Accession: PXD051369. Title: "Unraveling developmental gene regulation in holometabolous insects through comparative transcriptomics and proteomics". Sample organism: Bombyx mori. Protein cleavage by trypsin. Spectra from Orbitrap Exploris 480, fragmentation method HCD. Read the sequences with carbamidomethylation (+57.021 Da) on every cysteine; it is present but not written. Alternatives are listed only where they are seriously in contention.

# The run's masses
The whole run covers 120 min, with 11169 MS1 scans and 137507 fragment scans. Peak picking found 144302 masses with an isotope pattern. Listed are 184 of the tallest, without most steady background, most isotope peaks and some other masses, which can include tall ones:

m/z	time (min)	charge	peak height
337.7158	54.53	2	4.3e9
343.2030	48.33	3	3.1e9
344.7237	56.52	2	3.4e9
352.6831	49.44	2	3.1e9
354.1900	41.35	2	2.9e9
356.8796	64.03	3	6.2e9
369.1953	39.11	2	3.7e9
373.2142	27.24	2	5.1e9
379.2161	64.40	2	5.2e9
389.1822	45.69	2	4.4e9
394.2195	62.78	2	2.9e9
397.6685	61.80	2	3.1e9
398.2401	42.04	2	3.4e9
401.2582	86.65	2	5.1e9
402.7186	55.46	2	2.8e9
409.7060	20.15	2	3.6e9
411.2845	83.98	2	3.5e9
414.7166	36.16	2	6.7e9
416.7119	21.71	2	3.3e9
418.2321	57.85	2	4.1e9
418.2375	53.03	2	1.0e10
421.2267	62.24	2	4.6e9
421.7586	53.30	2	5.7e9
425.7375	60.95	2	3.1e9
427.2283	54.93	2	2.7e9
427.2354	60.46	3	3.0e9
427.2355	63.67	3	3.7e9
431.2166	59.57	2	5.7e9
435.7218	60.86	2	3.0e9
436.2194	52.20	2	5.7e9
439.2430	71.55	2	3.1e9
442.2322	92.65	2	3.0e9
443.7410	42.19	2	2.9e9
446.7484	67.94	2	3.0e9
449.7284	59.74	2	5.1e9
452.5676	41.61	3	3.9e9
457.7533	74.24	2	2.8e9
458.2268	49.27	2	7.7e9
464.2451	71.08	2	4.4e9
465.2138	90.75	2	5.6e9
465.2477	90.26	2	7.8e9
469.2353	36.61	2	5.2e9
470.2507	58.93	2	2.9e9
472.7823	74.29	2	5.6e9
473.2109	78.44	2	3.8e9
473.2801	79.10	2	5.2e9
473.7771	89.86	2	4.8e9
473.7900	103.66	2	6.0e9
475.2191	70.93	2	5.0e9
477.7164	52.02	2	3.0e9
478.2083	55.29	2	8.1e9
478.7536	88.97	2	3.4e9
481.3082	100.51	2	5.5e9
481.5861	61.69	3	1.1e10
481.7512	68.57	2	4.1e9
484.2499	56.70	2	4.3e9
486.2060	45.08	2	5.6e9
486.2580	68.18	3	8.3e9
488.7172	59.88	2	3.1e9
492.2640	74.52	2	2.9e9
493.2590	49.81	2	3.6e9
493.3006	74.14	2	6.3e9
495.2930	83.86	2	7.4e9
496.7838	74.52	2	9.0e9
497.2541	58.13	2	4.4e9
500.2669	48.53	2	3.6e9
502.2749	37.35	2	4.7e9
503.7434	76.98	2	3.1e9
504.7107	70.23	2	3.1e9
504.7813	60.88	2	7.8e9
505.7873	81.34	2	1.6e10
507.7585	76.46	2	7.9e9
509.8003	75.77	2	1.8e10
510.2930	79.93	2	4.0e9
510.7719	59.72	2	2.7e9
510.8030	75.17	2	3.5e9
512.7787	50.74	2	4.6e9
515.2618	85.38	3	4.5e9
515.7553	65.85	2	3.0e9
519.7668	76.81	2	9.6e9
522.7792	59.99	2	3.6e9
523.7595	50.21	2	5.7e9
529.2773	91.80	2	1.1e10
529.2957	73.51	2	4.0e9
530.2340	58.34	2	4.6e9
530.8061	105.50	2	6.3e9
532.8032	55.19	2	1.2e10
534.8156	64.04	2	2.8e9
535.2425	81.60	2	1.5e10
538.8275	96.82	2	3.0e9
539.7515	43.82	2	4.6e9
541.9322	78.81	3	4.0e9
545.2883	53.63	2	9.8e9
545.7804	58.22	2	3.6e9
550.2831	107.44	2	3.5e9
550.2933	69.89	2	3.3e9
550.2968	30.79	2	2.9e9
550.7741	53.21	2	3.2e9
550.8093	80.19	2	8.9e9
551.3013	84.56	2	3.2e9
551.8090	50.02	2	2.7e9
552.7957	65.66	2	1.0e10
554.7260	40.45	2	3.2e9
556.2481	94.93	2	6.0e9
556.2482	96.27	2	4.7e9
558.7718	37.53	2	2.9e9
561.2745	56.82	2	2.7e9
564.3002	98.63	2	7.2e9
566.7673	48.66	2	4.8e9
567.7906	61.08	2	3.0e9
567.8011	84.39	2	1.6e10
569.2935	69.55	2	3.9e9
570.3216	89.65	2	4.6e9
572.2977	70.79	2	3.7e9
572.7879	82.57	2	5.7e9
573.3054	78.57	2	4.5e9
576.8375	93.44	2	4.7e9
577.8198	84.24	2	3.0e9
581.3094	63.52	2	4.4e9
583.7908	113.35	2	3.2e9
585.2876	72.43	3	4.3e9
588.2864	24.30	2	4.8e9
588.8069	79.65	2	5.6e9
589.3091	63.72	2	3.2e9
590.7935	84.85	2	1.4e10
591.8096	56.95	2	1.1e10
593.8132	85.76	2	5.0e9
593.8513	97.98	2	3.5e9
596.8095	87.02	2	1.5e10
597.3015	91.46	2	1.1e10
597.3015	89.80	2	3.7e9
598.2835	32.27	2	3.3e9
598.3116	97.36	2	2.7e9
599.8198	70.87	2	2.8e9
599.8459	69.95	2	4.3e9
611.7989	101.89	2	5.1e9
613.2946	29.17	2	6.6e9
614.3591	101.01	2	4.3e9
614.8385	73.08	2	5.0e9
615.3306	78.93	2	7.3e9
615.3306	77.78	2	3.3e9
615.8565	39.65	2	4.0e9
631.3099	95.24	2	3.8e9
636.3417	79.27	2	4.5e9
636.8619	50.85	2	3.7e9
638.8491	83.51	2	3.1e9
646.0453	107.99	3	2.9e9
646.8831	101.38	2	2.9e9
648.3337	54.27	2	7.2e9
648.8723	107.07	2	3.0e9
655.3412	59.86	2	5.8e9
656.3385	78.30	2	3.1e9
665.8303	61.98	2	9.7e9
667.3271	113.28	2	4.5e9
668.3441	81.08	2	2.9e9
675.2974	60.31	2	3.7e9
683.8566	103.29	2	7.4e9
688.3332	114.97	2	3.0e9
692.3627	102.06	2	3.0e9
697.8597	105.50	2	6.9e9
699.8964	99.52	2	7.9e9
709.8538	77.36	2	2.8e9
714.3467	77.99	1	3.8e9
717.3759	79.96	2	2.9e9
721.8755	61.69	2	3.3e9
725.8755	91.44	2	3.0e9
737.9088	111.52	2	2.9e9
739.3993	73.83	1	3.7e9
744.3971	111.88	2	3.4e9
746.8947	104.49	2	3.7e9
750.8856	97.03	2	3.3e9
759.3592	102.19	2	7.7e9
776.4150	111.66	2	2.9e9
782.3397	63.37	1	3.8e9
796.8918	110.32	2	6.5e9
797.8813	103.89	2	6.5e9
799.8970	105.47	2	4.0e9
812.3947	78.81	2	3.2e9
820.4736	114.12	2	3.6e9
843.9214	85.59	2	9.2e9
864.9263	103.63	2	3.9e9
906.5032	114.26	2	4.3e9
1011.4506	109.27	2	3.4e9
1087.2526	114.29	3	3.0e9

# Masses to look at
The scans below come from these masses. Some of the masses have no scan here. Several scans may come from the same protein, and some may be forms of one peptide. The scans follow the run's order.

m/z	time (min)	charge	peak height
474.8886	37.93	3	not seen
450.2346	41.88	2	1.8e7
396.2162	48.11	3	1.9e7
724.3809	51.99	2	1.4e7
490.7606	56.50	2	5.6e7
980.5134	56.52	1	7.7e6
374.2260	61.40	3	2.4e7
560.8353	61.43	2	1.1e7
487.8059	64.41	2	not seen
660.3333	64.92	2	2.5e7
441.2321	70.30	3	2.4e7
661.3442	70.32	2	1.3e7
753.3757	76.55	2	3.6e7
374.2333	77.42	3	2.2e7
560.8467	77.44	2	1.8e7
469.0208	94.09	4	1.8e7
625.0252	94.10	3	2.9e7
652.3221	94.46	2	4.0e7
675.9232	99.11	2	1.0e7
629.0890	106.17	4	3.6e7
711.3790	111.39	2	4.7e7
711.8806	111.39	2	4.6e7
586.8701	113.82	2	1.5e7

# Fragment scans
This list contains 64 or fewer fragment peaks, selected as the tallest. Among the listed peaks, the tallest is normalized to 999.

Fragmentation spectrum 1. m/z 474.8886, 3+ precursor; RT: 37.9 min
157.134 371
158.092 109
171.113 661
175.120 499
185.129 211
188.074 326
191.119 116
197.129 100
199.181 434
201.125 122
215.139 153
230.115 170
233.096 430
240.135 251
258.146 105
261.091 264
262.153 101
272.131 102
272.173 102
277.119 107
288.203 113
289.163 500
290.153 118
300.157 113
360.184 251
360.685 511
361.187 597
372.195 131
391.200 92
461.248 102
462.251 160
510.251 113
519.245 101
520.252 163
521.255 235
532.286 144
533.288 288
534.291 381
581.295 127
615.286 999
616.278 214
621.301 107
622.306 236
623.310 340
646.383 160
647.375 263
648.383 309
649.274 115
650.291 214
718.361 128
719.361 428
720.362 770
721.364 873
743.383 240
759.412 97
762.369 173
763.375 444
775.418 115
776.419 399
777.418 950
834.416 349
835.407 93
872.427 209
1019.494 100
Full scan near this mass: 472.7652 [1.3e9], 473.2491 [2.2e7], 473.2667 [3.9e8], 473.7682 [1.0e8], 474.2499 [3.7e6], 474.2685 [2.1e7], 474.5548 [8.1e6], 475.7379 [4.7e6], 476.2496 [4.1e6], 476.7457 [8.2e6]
Peak annotations: y5 at 615.286 | y2 at 289.163 | y1 at 175.120 | a2 at 233.096 | b2 at 261.091 | y6 at 743.383 | y7 at 872.427 | y6^2 at 372.195 | int AAF at 290.153 | y8^2 at 510.251 | y1-NH3 at 158.092 | y8 at 1019.494
ID: MEAAFEKPNDNR isolated at M+1
Estimated confidence: 99%
Lower-ranked matches: none in contention

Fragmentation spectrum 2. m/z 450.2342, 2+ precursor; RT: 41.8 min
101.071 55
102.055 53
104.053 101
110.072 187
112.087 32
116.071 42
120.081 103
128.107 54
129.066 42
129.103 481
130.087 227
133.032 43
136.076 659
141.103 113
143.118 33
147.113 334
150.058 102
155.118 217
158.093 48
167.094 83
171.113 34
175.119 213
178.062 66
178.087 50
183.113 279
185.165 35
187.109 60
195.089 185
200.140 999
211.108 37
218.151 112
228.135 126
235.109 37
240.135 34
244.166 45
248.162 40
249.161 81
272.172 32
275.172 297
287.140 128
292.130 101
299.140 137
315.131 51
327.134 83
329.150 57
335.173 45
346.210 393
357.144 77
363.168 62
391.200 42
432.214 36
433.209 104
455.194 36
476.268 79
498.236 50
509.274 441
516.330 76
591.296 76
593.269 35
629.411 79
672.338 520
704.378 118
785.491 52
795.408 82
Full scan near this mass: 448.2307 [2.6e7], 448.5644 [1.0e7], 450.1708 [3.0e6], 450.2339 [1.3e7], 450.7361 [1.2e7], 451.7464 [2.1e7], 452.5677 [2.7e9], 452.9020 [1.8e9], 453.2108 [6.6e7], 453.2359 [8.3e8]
Peak annotations: a2 at 200.140 | immonium Y at 136.076 | y6 at 672.338 | y1-H2O at 129.103 | y5 at 509.274 | y4 at 346.210 | y1 at 147.113 | y3 at 275.172 | y1-NH3 at 130.087 | int YY-CO at 299.140 | b2 at 228.135 | y2 at 218.151 | int YAG at 292.130 | int YY at 327.134 | int YAGA at 363.168 | int AG-CO at 101.071 | b3 at 391.200 | int AG at 129.066 | b2-NH3 at 211.108 | int YA at 235.109 | int YYAG at 455.194
ID: NLYYAGAK
Estimated confidence: 99%
Lower-ranked matches: none in contention

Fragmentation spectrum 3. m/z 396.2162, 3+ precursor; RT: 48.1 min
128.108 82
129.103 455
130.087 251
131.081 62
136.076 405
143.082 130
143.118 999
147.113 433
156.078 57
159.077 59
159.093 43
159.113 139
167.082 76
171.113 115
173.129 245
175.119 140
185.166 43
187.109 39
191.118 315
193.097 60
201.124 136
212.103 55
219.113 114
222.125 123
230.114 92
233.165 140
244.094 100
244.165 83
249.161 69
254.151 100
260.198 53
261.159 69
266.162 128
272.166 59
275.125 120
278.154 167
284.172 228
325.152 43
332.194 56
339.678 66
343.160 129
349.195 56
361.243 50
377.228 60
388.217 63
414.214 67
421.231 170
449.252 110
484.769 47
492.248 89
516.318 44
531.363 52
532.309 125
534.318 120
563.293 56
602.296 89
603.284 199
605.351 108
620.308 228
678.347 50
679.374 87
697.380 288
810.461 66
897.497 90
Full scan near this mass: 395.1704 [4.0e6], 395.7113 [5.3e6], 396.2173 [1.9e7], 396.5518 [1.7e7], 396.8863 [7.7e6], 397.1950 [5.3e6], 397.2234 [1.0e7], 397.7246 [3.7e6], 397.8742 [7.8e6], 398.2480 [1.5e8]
Peak annotations: y1-H2O at 129.103 | y1 at 147.113 | immonium Y at 136.076 | a2 at 191.118 | y5 at 697.380 | y1-NH3 at 130.087 | y2 at 284.172 | y3 at 421.231 | y2-H2O at 266.162 | y4 at 534.318 | b2 at 219.113 | y7^2 at 449.252 | int AAS at 230.114 | y7 at 897.497 | int YLH at 414.214 | y6 at 810.461 | y5^2 at 349.195 | int AAS-H2O at 212.103 | y8^2 at 484.769
ID: FAASLYLHHK
Estimated confidence: 99%
Lower-ranked matches: none in contention

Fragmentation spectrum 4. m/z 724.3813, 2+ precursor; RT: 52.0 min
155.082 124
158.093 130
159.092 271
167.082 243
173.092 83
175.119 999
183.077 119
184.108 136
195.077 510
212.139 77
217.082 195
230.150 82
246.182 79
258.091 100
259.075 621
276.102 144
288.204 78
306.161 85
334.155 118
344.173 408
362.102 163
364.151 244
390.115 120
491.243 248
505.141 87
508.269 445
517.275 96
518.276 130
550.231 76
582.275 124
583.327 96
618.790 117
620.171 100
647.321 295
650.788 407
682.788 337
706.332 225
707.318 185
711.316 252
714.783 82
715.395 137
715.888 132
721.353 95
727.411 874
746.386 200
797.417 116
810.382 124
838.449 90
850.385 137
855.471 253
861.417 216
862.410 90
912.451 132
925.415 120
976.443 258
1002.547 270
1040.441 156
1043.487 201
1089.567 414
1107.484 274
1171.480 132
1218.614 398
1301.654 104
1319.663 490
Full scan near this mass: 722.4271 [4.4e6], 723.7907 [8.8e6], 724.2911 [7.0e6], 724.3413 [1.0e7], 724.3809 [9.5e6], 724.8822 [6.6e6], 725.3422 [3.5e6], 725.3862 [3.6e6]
Peak annotations: y1 at 175.119 | y6 at 727.411 | y11 at 1319.663 | y9 at 1089.567 | y10 at 1218.614 | y8 at 1002.547 | y7 at 855.471 | int ESF at 364.151 | y1-NH3 at 158.093 | y11-H2O at 1301.654 | y4 at 517.275 | b6 at 721.353 | y7-NH3 at 838.449 | b2 at 230.150 | b2-H2O at 212.139
ID: KTESFQPIQVDR
Estimated confidence: 99%
Lower-ranked matches: none in contention

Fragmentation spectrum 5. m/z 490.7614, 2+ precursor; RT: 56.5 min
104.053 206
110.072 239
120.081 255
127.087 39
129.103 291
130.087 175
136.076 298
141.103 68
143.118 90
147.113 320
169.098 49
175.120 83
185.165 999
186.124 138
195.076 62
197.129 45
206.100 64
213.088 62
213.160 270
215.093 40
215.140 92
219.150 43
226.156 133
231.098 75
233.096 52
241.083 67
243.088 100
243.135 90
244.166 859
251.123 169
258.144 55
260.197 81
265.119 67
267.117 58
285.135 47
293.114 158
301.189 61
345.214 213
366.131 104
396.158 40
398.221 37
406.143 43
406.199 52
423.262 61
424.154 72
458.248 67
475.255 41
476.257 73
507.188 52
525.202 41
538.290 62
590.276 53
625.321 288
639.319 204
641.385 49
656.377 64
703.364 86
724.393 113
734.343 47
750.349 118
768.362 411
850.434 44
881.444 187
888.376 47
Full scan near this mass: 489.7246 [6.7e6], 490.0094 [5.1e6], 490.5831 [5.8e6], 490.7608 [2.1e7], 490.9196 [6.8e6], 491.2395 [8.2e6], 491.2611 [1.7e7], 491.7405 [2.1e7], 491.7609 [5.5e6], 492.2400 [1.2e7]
Peak annotations: a2 at 185.165 | y2 at 244.166 | y6 at 768.362 | y1 at 147.113 | immonium Y at 136.076 | y1-H2O at 129.103 | b2 at 213.160 | y3 at 345.214 | immonium M at 104.053 | y5 at 639.319 | y7 at 881.444 | y1-NH3 at 130.087 | int EY at 293.114 | y2-H2O at 226.156 | y6-H2O at 750.349 | int LE-CO at 215.140 | int LE at 243.135 | y4 at 476.257 | int EYM at 424.154 | int EY-CO at 265.119 | y4-H2O at 458.248 | int MT at 233.096 | int LEY at 406.199 | int EYM-H2O at 406.143 | int EYMT at 525.202 | int YMT at 396.158
ID: VLEYMTPK
Estimated confidence: 99%
Lower-ranked matches: none in contention
Probable co-eluting peptide: EEVSDYLK (2+, m/z 491.74): y2 at 260.197 | y3 at 423.262 | y4 at 538.290 | y5 at 625.321 | y6 at 724.393

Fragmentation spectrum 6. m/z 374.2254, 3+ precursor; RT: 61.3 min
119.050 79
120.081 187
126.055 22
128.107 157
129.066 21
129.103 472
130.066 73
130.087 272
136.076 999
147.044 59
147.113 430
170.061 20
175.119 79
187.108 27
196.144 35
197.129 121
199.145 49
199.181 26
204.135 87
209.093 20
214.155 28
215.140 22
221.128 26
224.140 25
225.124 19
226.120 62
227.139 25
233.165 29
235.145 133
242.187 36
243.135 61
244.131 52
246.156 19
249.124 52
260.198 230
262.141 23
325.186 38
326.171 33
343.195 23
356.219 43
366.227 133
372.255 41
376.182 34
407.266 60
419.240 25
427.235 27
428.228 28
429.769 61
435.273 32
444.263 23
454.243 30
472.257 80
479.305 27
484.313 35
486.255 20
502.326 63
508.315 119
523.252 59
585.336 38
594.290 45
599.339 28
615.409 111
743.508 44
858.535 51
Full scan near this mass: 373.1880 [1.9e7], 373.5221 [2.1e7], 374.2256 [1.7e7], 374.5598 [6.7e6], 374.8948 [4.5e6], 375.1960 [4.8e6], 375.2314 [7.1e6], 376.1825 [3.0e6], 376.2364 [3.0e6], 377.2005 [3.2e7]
Peak annotations: immonium Y at 136.076 | y1-H2O at 129.103 | y1 at 147.113 | y1-NH3 at 130.087 | y2 at 260.198 | a2 at 235.145 | y5 at 615.409 | y4 at 502.326 | int IE at 243.135 | y7^2 at 429.769 | int DK at 244.131 | y7 at 858.535 | y6 at 743.508 | int IEI at 356.219 | y6^2 at 372.255 | y2-H2O at 242.187 | y4-H2O at 484.313 | y8^2 at 479.305 | int VDK at 343.195 | int IE-CO at 215.140 | int DKIE at 486.255 | int IE-H2O at 225.124
ID: YVDKIEILK
Estimated confidence: 99%
Lower-ranked matches: none in contention

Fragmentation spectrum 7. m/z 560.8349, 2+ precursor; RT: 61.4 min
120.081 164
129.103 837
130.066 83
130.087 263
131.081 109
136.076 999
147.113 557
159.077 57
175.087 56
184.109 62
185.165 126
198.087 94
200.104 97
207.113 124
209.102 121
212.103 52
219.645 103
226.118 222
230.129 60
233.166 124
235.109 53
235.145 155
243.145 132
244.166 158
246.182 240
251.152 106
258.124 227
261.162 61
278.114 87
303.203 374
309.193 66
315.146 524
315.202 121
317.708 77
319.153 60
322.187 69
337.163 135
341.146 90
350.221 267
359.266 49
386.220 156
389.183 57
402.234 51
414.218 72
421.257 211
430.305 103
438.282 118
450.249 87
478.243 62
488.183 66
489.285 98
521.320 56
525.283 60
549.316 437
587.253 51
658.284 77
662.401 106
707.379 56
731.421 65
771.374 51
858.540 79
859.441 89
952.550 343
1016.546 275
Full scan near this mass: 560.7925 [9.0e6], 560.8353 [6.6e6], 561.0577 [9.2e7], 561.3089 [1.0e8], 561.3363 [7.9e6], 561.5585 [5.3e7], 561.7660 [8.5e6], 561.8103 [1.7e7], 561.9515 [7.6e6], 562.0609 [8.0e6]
Peak annotations: immonium Y at 136.076 | y1-H2O at 129.103 | y1 at 147.113 | y1-NH3 at 130.087 | y7-NH3^2 at 421.257 | a2 at 235.145 | y7 at 858.540
ID: YVDKIEILK
Estimated confidence: 85%
Lower-ranked matches: none in contention
Probable co-eluting peptide: VLHAQISAYNKPNEM(ox)VALVK (4+, m/z 561.06): y2 at 246.182 | b3 at 350.221 | y3 at 359.266 | y4 at 430.305 | b5 at 549.316 | b6 at 662.401 | y9 at 1016.546

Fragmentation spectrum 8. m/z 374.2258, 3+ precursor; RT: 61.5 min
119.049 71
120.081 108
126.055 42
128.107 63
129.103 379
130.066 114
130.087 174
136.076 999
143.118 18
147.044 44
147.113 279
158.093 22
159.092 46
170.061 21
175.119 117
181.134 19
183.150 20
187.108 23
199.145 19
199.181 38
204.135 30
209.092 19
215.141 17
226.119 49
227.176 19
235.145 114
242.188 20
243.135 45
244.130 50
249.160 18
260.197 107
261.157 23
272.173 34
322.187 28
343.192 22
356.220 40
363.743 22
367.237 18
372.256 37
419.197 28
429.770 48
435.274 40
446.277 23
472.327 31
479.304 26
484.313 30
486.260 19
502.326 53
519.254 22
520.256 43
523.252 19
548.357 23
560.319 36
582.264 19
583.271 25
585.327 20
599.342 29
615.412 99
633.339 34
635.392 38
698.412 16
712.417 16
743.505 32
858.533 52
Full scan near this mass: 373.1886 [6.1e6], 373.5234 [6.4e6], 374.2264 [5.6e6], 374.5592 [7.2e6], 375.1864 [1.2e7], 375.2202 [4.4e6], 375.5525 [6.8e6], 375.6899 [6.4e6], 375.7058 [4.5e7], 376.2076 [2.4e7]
The same precursor as scan 6 and at about the same time. The peaks in common include that scan's y2, y4, y5, y6, y6^2, y7, y7^2 and y8^2.
Peak annotations: immonium Y at 136.076 | y1-H2O at 129.103 | y1 at 147.113 | y1-NH3 at 130.087 | a2 at 235.145 | y2 at 260.197 | y5 at 615.412 | y4 at 502.326 | y7 at 858.533 | int DK at 244.130 | y7^2 at 429.770 | int IE at 243.135 | int IEI at 356.220 | int IL-CO at 199.181 | y6^2 at 372.256 | y6 at 743.505 | y4-H2O at 484.313 | y8^2 at 479.304 | y6-NH3^2 at 363.743 | y2-H2O at 242.188 | int DKIE at 486.260 | int IL at 227.176 | int IE-CO at 215.141
ID: YVDKIEILK
Estimated confidence: 99%
Lower-ranked matches: none in contention

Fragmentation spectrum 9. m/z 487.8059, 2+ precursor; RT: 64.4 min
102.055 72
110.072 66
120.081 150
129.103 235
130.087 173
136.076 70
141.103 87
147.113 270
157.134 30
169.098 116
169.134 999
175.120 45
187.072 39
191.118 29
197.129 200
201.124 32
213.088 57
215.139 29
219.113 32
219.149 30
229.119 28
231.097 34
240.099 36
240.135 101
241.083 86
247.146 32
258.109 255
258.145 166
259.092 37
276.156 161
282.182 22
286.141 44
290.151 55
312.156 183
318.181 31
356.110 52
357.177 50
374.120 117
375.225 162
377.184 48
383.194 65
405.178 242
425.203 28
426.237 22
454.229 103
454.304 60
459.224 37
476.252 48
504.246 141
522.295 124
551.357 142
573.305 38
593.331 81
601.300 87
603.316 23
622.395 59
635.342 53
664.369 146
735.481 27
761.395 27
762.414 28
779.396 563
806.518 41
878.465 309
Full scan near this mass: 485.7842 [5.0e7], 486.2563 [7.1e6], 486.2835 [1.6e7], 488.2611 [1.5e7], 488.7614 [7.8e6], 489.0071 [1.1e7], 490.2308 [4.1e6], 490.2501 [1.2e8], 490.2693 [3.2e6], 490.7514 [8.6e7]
Peak annotations: y1 at 147.113 | y1-H2O at 129.103 | y1-NH3 at 130.087 | y5 at 551.357 | b2 at 169.098 | b3 at 240.135 | a2 at 141.103 | y4 at 454.304 | y6 at 622.395 | y8 at 806.518 | y7 at 735.481
ID: APAIAPPPIK
Estimated confidence: 99%
Lower-ranked matches: none in contention

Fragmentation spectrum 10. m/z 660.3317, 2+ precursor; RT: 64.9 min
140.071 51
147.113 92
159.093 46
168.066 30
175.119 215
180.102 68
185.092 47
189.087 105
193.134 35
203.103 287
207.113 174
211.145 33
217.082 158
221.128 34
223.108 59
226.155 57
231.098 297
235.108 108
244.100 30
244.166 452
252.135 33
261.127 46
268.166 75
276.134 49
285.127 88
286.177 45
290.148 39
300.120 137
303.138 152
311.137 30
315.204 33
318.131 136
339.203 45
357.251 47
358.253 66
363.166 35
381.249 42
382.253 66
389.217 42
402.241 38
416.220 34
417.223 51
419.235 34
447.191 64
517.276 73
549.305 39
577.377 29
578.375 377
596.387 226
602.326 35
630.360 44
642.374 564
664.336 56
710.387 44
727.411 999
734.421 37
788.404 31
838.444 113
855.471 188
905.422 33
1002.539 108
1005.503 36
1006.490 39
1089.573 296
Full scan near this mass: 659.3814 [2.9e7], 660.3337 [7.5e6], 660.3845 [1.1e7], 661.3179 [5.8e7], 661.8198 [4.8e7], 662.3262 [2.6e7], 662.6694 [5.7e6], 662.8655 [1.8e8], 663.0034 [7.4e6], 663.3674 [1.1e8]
Compared with scan 4, this peptide measures about 128.10 Da lighter. Recurring here: that scan's y1, y4, y6, y7, y8 and y9.
Peak annotations: y6 at 727.411 | b2 at 231.098 | y9 at 1089.573 | a2 at 203.103 | y1 at 175.119 | y7 at 855.471 | int SF-CO at 207.113 | int ES at 217.082 | b3-H2O at 300.120 | b3 at 318.131 | y7-NH3 at 838.444 | int SF at 235.108 | y8 at 1002.539 | int ES-CO at 189.087 | y4 at 517.276 | b4-H2O at 447.191 | int FQ at 276.134 | int QPI at 339.203 | y5 at 630.360 | y6-NH3 at 710.387 | y3 at 389.217 | y2 at 290.148 | int SFQ at 363.166 | y7-H2O^2 at 419.235 | int PI at 211.145
ID: TESFQPIQVDR
Estimated confidence: 99%
Lower-ranked matches: none in contention

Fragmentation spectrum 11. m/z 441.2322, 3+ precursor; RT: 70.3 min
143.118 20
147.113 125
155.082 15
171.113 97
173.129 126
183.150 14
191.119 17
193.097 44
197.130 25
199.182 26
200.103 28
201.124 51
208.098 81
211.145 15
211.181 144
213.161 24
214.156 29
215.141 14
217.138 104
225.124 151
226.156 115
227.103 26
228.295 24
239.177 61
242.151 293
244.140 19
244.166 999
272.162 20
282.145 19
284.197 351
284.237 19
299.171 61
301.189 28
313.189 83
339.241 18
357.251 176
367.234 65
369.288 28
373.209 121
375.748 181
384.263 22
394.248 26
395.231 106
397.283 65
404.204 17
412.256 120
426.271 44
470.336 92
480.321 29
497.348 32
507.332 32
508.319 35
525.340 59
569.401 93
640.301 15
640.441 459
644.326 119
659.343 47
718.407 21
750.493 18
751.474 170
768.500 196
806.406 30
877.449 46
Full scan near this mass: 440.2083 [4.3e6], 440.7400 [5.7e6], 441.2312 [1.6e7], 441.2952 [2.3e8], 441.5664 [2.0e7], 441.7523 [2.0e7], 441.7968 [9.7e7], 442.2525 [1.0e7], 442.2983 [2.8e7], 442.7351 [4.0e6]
Peak annotations: y2 at 244.166 | y1 at 147.113 | y2-H2O at 226.156 | a2 at 217.138 | y6 at 659.343 | y8 at 877.449 | y7 at 806.406 | int SIA at 272.162
ID: MISIAFGDDKPK
Estimated confidence: 90%
Lower-ranked matches: none in contention

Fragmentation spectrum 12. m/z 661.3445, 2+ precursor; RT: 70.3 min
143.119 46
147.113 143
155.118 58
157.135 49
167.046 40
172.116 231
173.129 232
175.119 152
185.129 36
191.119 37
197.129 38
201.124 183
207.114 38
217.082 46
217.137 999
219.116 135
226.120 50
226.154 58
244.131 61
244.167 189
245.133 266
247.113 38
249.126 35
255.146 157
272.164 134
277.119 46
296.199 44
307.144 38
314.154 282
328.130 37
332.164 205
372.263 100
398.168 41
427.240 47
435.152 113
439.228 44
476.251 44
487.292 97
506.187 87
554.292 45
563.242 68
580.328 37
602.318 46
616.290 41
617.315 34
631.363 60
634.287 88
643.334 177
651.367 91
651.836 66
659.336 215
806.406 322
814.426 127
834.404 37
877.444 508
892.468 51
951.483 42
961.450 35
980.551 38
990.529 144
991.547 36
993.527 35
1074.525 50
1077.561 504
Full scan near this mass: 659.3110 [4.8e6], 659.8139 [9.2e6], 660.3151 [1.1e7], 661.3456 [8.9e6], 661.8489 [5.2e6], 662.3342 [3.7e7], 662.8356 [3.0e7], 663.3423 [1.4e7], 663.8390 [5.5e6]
The same neutral mass as scan 11, at another charge and at about the same time. Shared peaks include scan 11's y1, y2, y6, y7 and y8.
Peak annotations: a2 at 217.137 | y8 at 877.444 | y10 at 1077.561 | y7 at 806.406 | b3-H2O at 314.154 | b2 at 245.133 | int IS-CO at 173.129 | y6 at 659.336 | b3 at 332.164 | y2 at 244.167 | int IS at 201.124 | y9 at 990.529 | y1 at 147.113 | int AF at 219.116 | int SIA at 272.164 | int FGDD at 435.152 | y3 at 372.263 | y4 at 487.292 | int DK at 244.131 | y2-H2O at 226.154 | int IA-CO at 157.135 | b4-H2O at 427.240 | y5 at 602.318 | y8^2 at 439.228 | int AF-CO at 191.119 | int IA at 185.129
ID: MISIAFGDDKPK
Estimated confidence: 99%
Lower-ranked matches: none in contention

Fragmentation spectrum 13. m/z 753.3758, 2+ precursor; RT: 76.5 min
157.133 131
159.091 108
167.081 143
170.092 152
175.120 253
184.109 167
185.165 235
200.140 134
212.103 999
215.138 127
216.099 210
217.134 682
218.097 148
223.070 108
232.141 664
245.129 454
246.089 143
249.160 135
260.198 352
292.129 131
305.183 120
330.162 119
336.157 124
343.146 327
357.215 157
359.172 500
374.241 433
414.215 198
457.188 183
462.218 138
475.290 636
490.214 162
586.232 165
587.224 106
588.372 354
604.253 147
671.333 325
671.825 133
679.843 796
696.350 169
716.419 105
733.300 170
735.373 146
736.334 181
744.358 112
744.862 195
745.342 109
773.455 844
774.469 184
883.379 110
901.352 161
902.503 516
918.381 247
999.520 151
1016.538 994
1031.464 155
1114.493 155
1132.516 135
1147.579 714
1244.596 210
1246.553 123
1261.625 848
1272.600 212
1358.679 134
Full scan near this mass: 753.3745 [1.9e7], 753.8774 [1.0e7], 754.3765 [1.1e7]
Peak annotations: int PN at 212.103 | y9 at 1016.538 | y11 at 1261.625 | y7 at 773.455 | y12^2 at 679.843 | y10 at 1147.579 | a2 at 217.134 | y4 at 475.290 | y8 at 902.503 | b3 at 359.172 | b2 at 245.129 | y3 at 374.241 | y5 at 588.372 | y2 at 260.198 | int PNM at 343.146 | y12-NH3^2 at 671.333 | b8 at 918.381 | int TN at 216.099 | y11-NH3 at 1244.596 | precursor-NH3^2 at 744.862 | int PNMN at 457.188 | b6 at 733.300 | int PN-CO at 184.109 | int PNMNE at 586.232 | b4 at 490.214 | b8-NH3 at 901.352 | y3-NH3 at 357.215 | b9 at 1031.464 | b10-H2O at 1114.493 | y9-NH3 at 999.520 | b5 at 604.253 | a4 at 462.218 | b10 at 1132.516 | y12 at 1358.679 | int LT at 215.138 | b11 at 1246.553 | b5-NH3 at 587.224
ID: FPNMNEGQLTNIK
Estimated confidence: 99%
Lower-ranked matches: none in contention

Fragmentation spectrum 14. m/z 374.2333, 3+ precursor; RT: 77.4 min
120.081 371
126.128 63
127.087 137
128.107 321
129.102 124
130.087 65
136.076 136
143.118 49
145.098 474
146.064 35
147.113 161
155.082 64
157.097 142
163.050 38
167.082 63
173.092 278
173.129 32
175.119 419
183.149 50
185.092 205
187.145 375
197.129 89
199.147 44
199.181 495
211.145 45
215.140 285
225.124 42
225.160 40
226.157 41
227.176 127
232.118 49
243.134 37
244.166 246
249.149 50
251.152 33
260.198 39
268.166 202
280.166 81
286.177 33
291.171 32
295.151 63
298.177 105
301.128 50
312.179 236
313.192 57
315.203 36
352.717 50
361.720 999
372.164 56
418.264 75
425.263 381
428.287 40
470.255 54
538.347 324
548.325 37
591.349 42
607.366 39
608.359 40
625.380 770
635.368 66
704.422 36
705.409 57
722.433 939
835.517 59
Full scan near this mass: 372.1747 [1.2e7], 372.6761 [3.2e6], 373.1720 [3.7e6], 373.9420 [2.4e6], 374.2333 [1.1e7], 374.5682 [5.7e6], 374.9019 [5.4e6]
Peak annotations: y6^2 at 361.720 | y6 at 722.433 | y5 at 625.380 | int LL-CO at 199.181 | a2 at 145.098 | y1 at 175.119 | y3 at 425.263 | int TL-CO at 187.145 | y4 at 538.347 | int TL at 215.140 | b2 at 173.092 | y2 at 312.179 | int PS at 185.092 | b3-H2O at 268.166 | int PS-CO at 157.097 | int LL at 227.176 | int LPS at 298.177 | int TL-H2O at 197.129 | int LPS-H2O at 280.166 | y7^2 at 418.264 | b2-H2O at 155.082 | y2-NH3 at 295.151 | int PS-H2O at 167.082 | y7 at 835.517 | y5^2 at 313.192 | y6-NH3 at 705.409 | y6-H2O^2 at 352.717 | int LP-CO at 183.149 | int LP at 211.145 | y5-NH3 at 608.359 | y5-H2O at 607.366 | y6-H2O at 704.422 | b3 at 286.177 | int IH at 251.152
ID: ATLLPSIIHR
Estimated confidence: 99%
Lower-ranked matches: none in contention

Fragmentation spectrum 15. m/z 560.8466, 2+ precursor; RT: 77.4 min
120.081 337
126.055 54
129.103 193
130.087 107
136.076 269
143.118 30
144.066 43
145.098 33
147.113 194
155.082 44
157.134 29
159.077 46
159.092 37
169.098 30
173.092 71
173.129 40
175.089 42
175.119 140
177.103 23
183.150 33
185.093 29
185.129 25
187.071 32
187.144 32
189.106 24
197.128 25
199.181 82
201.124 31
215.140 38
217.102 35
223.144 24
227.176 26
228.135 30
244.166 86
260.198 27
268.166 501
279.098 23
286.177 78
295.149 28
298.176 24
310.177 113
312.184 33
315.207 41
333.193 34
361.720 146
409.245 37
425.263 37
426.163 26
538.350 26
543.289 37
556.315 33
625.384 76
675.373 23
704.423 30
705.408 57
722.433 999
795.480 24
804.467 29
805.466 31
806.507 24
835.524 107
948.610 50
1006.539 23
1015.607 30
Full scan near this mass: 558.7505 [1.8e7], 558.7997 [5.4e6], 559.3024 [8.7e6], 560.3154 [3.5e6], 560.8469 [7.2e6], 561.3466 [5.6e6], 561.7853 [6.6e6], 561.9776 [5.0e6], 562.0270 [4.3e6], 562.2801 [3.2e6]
Same neutral mass as scan 14, at another charge and at about the same time. Shared peaks include that scan's b3, y1, y3, y4, y5, y6, y6^2 and y7.
Peak annotations: y6 at 722.433 | b3-H2O at 268.166 | y6^2 at 361.720 | y1 at 175.119 | y7 at 835.524 | int LL-CO at 199.181 | b3 at 286.177 | y5 at 625.384 | b2 at 173.092 | y6-NH3 at 705.408 | y8 at 948.610 | b2-H2O at 155.082 | int SI-CO at 173.129 | int TL at 215.140 | y3 at 425.263 | a2 at 145.098 | int TL-CO at 187.144 | int SI at 201.124 | y6-H2O at 704.423 | int PS at 185.093 | y2-NH3 at 295.149 | int LL at 227.176 | y4 at 538.350 | int TL-H2O at 197.128 | int LPS at 298.176
ID: ATLLPSIIHR
Estimated confidence: 99%
Lower-ranked matches: none in contention

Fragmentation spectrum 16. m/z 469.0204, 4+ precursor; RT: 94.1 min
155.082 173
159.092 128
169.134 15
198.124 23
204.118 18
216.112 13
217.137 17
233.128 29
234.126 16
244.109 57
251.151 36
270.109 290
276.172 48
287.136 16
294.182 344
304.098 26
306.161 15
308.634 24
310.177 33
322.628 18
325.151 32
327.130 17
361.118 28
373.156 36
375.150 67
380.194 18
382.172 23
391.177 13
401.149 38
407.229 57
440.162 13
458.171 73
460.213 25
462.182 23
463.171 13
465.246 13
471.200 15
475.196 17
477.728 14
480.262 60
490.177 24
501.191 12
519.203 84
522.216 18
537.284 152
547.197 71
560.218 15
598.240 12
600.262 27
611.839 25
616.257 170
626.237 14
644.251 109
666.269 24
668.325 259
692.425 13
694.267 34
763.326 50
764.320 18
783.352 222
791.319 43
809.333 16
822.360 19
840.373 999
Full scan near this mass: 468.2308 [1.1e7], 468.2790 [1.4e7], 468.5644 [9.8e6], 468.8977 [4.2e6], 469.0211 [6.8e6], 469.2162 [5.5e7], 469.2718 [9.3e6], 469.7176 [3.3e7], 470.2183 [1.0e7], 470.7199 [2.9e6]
Peak annotations: y3 at 407.229 | b2 at 251.151 | y2 at 310.177 | b11-H2O^2 at 611.839 | b3 at 380.194 | y3^2 at 204.118 | b8^2 at 465.246
ID: LHELGELHPLTLLPYK
Estimated confidence: 90%
Lower-ranked matches: none in contention

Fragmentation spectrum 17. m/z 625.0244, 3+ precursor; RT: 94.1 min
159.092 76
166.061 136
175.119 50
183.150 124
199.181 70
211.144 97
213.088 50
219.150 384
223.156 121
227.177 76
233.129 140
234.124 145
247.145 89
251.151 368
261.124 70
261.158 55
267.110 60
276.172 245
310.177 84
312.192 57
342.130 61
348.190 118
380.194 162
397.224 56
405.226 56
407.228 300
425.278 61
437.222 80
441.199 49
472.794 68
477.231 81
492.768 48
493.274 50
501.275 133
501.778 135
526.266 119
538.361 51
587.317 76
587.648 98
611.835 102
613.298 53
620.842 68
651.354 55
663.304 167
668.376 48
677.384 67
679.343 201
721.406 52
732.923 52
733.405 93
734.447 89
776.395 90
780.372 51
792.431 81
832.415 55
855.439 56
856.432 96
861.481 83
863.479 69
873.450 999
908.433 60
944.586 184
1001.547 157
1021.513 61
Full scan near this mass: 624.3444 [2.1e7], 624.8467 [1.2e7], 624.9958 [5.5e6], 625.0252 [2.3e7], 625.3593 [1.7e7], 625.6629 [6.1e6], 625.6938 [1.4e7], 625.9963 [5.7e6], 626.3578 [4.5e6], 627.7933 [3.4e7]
Same neutral mass as scan 16, in a different charge state and at about the same time. Shared peaks include scan 16's b2, b3, y2 and y3.
Peak annotations: b2 at 251.151 | y3 at 407.228 | b6 at 679.343 | y8 at 944.586 | b3 at 380.194 | a2 at 223.156 | b11-H2O^2 at 611.835 | y6 at 734.447 | b4^2 at 247.145 | y2 at 310.177 | b7 at 792.431 | b11^2 at 620.842 | y8^2 at 472.794 | b12^2 at 677.384 | int PLTL at 425.278 | int PLT at 312.192 | int PLTLL at 538.361 | b4 at 493.274 | b12-H2O^2 at 668.376
ID: LHELGELHPLTLLPYK
Estimated confidence: 99%
Lower-ranked matches: none in contention

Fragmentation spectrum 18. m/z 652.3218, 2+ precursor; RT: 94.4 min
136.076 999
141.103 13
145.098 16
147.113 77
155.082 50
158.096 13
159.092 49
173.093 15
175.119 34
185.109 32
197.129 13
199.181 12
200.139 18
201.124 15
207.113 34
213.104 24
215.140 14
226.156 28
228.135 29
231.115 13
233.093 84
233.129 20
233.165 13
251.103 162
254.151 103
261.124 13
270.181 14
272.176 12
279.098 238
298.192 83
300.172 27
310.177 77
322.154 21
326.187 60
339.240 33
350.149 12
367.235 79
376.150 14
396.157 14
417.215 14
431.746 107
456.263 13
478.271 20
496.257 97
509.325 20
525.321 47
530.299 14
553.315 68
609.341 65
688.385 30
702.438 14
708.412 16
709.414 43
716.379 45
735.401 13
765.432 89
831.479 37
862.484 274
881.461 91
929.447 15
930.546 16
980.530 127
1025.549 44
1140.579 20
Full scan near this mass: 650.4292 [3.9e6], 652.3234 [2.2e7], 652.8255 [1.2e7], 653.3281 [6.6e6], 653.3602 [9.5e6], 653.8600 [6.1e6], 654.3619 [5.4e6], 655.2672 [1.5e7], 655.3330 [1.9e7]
Peak annotations: immonium Y at 136.076 | y7 at 862.484 | b2 at 279.098 | a2 at 251.103 | y7^2 at 431.746 | int PGV at 254.151 | y3 at 496.257 | y6 at 765.432 | int PGVL at 367.235 | y2 at 310.177 | y1 at 147.113 | int PGVLW at 553.315 | y4 at 609.341 | int PG at 155.082 | immonium W at 159.092 | int PGVLWY at 716.379 | y8 at 1025.549 | int LW at 300.172 | int WY-CO at 322.154 | y9 at 1140.579 | int YP-CO at 233.129 | y5 at 708.412 | int GVL at 270.181 | int DYP at 376.150 | int YPGV at 417.215 | int YP at 261.124 | int GVLW at 456.263 | int WY at 350.149 | int LW-CO at 272.176
ID: YDYPGVLWYK
Estimated confidence: 99%
Lower-ranked matches: none in contention

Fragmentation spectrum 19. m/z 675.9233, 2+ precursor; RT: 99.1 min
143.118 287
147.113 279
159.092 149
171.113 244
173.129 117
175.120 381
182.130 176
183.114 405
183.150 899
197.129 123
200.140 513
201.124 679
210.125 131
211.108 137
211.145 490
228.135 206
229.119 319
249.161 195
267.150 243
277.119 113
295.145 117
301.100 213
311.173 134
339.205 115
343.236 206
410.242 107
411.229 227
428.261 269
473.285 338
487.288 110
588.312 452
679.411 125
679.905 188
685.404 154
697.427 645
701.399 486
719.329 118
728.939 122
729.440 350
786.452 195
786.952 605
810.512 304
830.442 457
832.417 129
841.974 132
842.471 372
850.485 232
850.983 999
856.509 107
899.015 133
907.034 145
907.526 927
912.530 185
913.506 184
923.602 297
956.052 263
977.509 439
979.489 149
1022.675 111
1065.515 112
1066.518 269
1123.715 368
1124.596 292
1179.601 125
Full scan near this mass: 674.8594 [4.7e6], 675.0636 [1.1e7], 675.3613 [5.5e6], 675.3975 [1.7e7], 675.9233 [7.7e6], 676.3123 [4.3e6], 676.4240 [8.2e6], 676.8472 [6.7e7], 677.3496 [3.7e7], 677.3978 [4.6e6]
Peak annotations: y7 at 697.427 | a2 at 200.140 | y11 at 1123.715 | y8 at 810.512 | y9 at 923.602 | y1 at 147.113 | b4-NH3 at 411.229 | y3 at 343.236 | b2 at 228.135 | b2-NH3 at 211.108 | b3-H2O at 311.173 | b2-H2O at 210.125 | y7-H2O at 679.411 | y10 at 1022.675 | y5 at 487.288 | b4-H2O at 410.242
ID: QVTVILPIGSPVK
Estimated confidence: 99%
Lower-ranked matches: none in contention

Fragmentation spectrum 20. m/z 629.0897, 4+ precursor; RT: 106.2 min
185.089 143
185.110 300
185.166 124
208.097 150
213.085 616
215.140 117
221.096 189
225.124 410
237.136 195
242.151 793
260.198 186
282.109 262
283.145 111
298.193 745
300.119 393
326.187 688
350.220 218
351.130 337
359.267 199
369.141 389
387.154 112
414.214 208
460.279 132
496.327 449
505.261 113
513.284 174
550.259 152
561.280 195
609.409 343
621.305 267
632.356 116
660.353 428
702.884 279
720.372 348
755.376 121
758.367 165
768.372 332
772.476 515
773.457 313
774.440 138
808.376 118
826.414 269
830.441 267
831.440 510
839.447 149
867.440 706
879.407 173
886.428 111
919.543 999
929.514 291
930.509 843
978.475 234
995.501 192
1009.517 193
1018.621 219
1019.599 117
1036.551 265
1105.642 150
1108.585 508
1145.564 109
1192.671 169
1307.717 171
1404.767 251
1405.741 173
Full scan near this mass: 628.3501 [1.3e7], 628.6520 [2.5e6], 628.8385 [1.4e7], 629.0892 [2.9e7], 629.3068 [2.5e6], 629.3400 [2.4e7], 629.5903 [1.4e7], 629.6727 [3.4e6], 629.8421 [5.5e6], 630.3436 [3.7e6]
Peak annotations: y7 at 919.543 | b2 at 242.151 | y6 at 772.476 | b10 at 1108.585 | y4 at 496.327 | b2-NH3 at 225.124 | int PDS at 300.119 | y5 at 609.409 | y12^2 at 702.884 | int PSHLDA at 621.305 | int PDS-H2O at 282.109 | y12 at 1404.767 | y8 at 1018.621 | int LHV at 350.220 | int YLH at 414.214 | y3 at 359.267 | b9 at 1009.517 | y2 at 260.198 | int YLHV at 513.284 | y11 at 1307.717 | y10 at 1192.671 | y9 at 1105.642 | y7^2 at 460.279 | b9^2 at 505.261 | int PDSS at 387.154
ID: IQFPSHLDAVPDSSVFYLHVIK isolated at M+1
Estimated confidence: 99%
Lower-ranked matches: none in contention

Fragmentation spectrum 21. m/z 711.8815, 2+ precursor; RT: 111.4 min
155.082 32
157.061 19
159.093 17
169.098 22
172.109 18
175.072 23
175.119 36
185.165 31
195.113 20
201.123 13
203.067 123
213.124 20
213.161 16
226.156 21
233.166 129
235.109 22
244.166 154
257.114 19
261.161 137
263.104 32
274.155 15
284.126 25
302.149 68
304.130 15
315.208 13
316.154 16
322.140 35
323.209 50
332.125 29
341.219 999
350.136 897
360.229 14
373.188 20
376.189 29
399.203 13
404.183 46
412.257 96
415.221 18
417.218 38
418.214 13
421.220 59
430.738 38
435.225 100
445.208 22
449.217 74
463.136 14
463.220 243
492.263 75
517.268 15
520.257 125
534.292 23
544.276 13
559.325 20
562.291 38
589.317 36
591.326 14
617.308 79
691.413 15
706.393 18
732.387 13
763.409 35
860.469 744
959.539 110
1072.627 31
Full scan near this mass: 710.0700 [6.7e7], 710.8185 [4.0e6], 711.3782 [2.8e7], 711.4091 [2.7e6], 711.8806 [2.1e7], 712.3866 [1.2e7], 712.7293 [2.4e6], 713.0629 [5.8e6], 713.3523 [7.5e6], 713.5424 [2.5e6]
Peak annotations: y3 at 341.219 | b3 at 350.136 | y8 at 860.469 | b4 at 463.220 | y2 at 244.166 | int FL at 261.161 | int FL-CO at 233.166 | int PGFFA at 520.257 | b2 at 203.067 | y9 at 959.539 | a4 at 435.225 | y4 at 412.257 | int PGFFAP at 617.308 | int PGFF at 449.217 | int PGF at 302.149 | y3-H2O at 323.209 | b5 at 562.291 | y8^2 at 430.738 | a3 at 322.140 | y7 at 763.409 | int DF at 263.104 | int PG at 155.082 | y10 at 1072.627 | int LV-CO at 185.165 | int DFL at 376.189 | b3-H2O at 332.125 | a5 at 534.292 | a2 at 175.072 | b4-H2O at 445.208 | int AP at 169.098 | int DF-CO at 235.109 | y2-H2O at 226.156 | y5 at 559.325 | int PP at 195.113 | y6 at 706.393 | int LV at 213.161 | int FLV at 360.229 | b5-H2O at 544.276
ID: SDFLVPGFFAPPK isolated at M+1
Estimated confidence: 99%
Lower-ranked matches: none in contention

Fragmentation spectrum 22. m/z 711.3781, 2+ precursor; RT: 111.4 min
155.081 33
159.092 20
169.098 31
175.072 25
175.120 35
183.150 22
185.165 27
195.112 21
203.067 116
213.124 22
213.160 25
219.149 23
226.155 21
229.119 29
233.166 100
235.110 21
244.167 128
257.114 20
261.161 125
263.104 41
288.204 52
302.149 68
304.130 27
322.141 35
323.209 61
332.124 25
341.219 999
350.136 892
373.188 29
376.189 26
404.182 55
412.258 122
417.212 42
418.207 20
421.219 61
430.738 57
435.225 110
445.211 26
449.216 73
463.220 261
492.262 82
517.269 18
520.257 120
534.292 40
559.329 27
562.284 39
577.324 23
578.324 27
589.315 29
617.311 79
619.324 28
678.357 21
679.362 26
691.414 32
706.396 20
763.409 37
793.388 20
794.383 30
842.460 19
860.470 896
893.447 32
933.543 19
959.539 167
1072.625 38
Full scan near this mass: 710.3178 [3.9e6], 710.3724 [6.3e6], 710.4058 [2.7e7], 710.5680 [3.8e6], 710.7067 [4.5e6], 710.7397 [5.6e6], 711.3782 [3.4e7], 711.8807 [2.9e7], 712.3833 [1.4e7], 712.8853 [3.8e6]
Peak annotations: y3 at 341.219 | y8 at 860.470 | b3 at 350.136 | b4 at 463.220 | y9 at 959.539 | y2 at 244.167 | int FL at 261.161 | y4 at 412.258 | int PGFFA at 520.257 | b2 at 203.067 | a4 at 435.225 | int FL-CO at 233.166 | int PGFFAP at 617.311 | int PGF at 302.149 | y3-H2O at 323.209 | y8^2 at 430.738 | int DF at 263.104 | a5 at 534.292 | b5 at 562.284 | y10 at 1072.625 | y7 at 763.409 | a3 at 322.141 | int PG at 155.081 | int AP at 169.098 | y5 at 559.329 | int LV-CO at 185.165 | b4-H2O at 445.211 | int DFL at 376.189 | b3-H2O at 332.124 | int LV at 213.160 | a2 at 175.072 | y2-H2O at 226.155 | int DF-CO at 235.110 | int PP at 195.112 | y6 at 706.396
ID: SDFLVPGFFAPPK
Estimated confidence: 99%
Lower-ranked matches: none in contention

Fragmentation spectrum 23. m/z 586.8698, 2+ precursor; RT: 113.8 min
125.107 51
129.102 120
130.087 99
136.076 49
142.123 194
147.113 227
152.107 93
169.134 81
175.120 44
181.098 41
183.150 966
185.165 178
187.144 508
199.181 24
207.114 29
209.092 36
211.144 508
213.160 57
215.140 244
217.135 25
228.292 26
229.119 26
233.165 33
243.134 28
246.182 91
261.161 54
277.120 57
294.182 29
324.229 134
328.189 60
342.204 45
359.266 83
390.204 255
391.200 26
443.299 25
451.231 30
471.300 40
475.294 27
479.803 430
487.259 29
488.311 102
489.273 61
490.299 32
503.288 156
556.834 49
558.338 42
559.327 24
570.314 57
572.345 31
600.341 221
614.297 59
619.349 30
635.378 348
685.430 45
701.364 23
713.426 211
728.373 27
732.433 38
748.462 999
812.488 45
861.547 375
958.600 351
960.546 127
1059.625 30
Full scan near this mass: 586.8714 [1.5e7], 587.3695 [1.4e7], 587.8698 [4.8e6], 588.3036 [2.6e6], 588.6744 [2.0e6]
Peak annotations: y6 at 748.462 | int PI-CO at 183.150 | a2 at 187.144 | int PI at 211.144 | y8^2 at 479.803 | y7 at 861.547 | y8 at 958.600 | y5 at 635.378 | int IFE at 390.204 | b2 at 215.140 | y1 at 147.113 | int PIIFE at 600.341 | int PIIFEL at 713.426 | int LV-CO at 185.165 | int IIFE at 503.288 | int PII at 324.229 | y1-H2O at 129.102 | y4 at 488.311 | y1-NH3 at 130.087 | y2 at 246.182 | y3 at 359.266 | int FELV at 489.273 | int LV at 213.160 | int FE at 277.120 | int IF at 261.161 | int ELV at 342.204 | b6 at 685.430 | int PIIF at 471.300 | int IF-CO at 233.165 | b3-H2O at 294.182 | int EL at 243.134
ID: LTPIIFELVK
Estimated confidence: 99%
Lower-ranked matches: none in contention

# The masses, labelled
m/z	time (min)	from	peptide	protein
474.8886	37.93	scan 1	MEAAFEKPNDNR isolated at M+1	Dicer-2
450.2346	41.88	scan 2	NLYYAGAK	Dicer-2
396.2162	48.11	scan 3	FAASLYLHHK	Dicer-2
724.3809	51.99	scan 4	KTESFQPIQVDR	Dicer-2
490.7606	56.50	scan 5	VLEYMTPK	Dicer-2
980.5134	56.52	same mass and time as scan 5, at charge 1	VLEYMTPK	Dicer-2
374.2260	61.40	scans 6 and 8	YVDKIEILK	Dicer-2
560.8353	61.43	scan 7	YVDKIEILK	Dicer-2
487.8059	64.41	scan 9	APAIAPPPIK	Dicer-2
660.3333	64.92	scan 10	TESFQPIQVDR	Dicer-2
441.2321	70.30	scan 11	MISIAFGDDKPK	Dicer-2
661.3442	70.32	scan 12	MISIAFGDDKPK	Dicer-2
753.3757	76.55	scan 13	FPNMNEGQLTNIK	Dicer-2
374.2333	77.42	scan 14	ATLLPSIIHR	Dicer-2
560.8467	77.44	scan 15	ATLLPSIIHR	Dicer-2
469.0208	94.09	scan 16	LHELGELHPLTLLPYK	Dicer-2
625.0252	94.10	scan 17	LHELGELHPLTLLPYK	Dicer-2
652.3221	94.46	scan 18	YDYPGVLWYK	Dicer-2
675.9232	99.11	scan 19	QVTVILPIGSPVK	Dicer-2
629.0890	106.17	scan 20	IQFPSHLDAVPDSSVFYLHVIK isolated at M+1	Dicer-2
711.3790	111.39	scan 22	SDFLVPGFFAPPK	Dicer-2
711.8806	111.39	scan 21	SDFLVPGFFAPPK isolated at M+1	Dicer-2
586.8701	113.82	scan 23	LTPIIFELVK	Dicer-2

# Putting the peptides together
- Scans 1, 2, 3, 4, 5, 6, 7, 8, 9, 10, 11, 12, 13, 14, 15, 16, 17, 18, 19, 20, 21, 22 and 23: 17 peptides of DICER-2 (Dicer-2, D7UT11). These scans cover residues 622-634, 660-675, 719-752, 802-811, 906-913, 974-985, 999-1018, 1045-1056, 1160-1178, 1219-1241, 1249-1256 and 1272-1284 of its 1677 residues.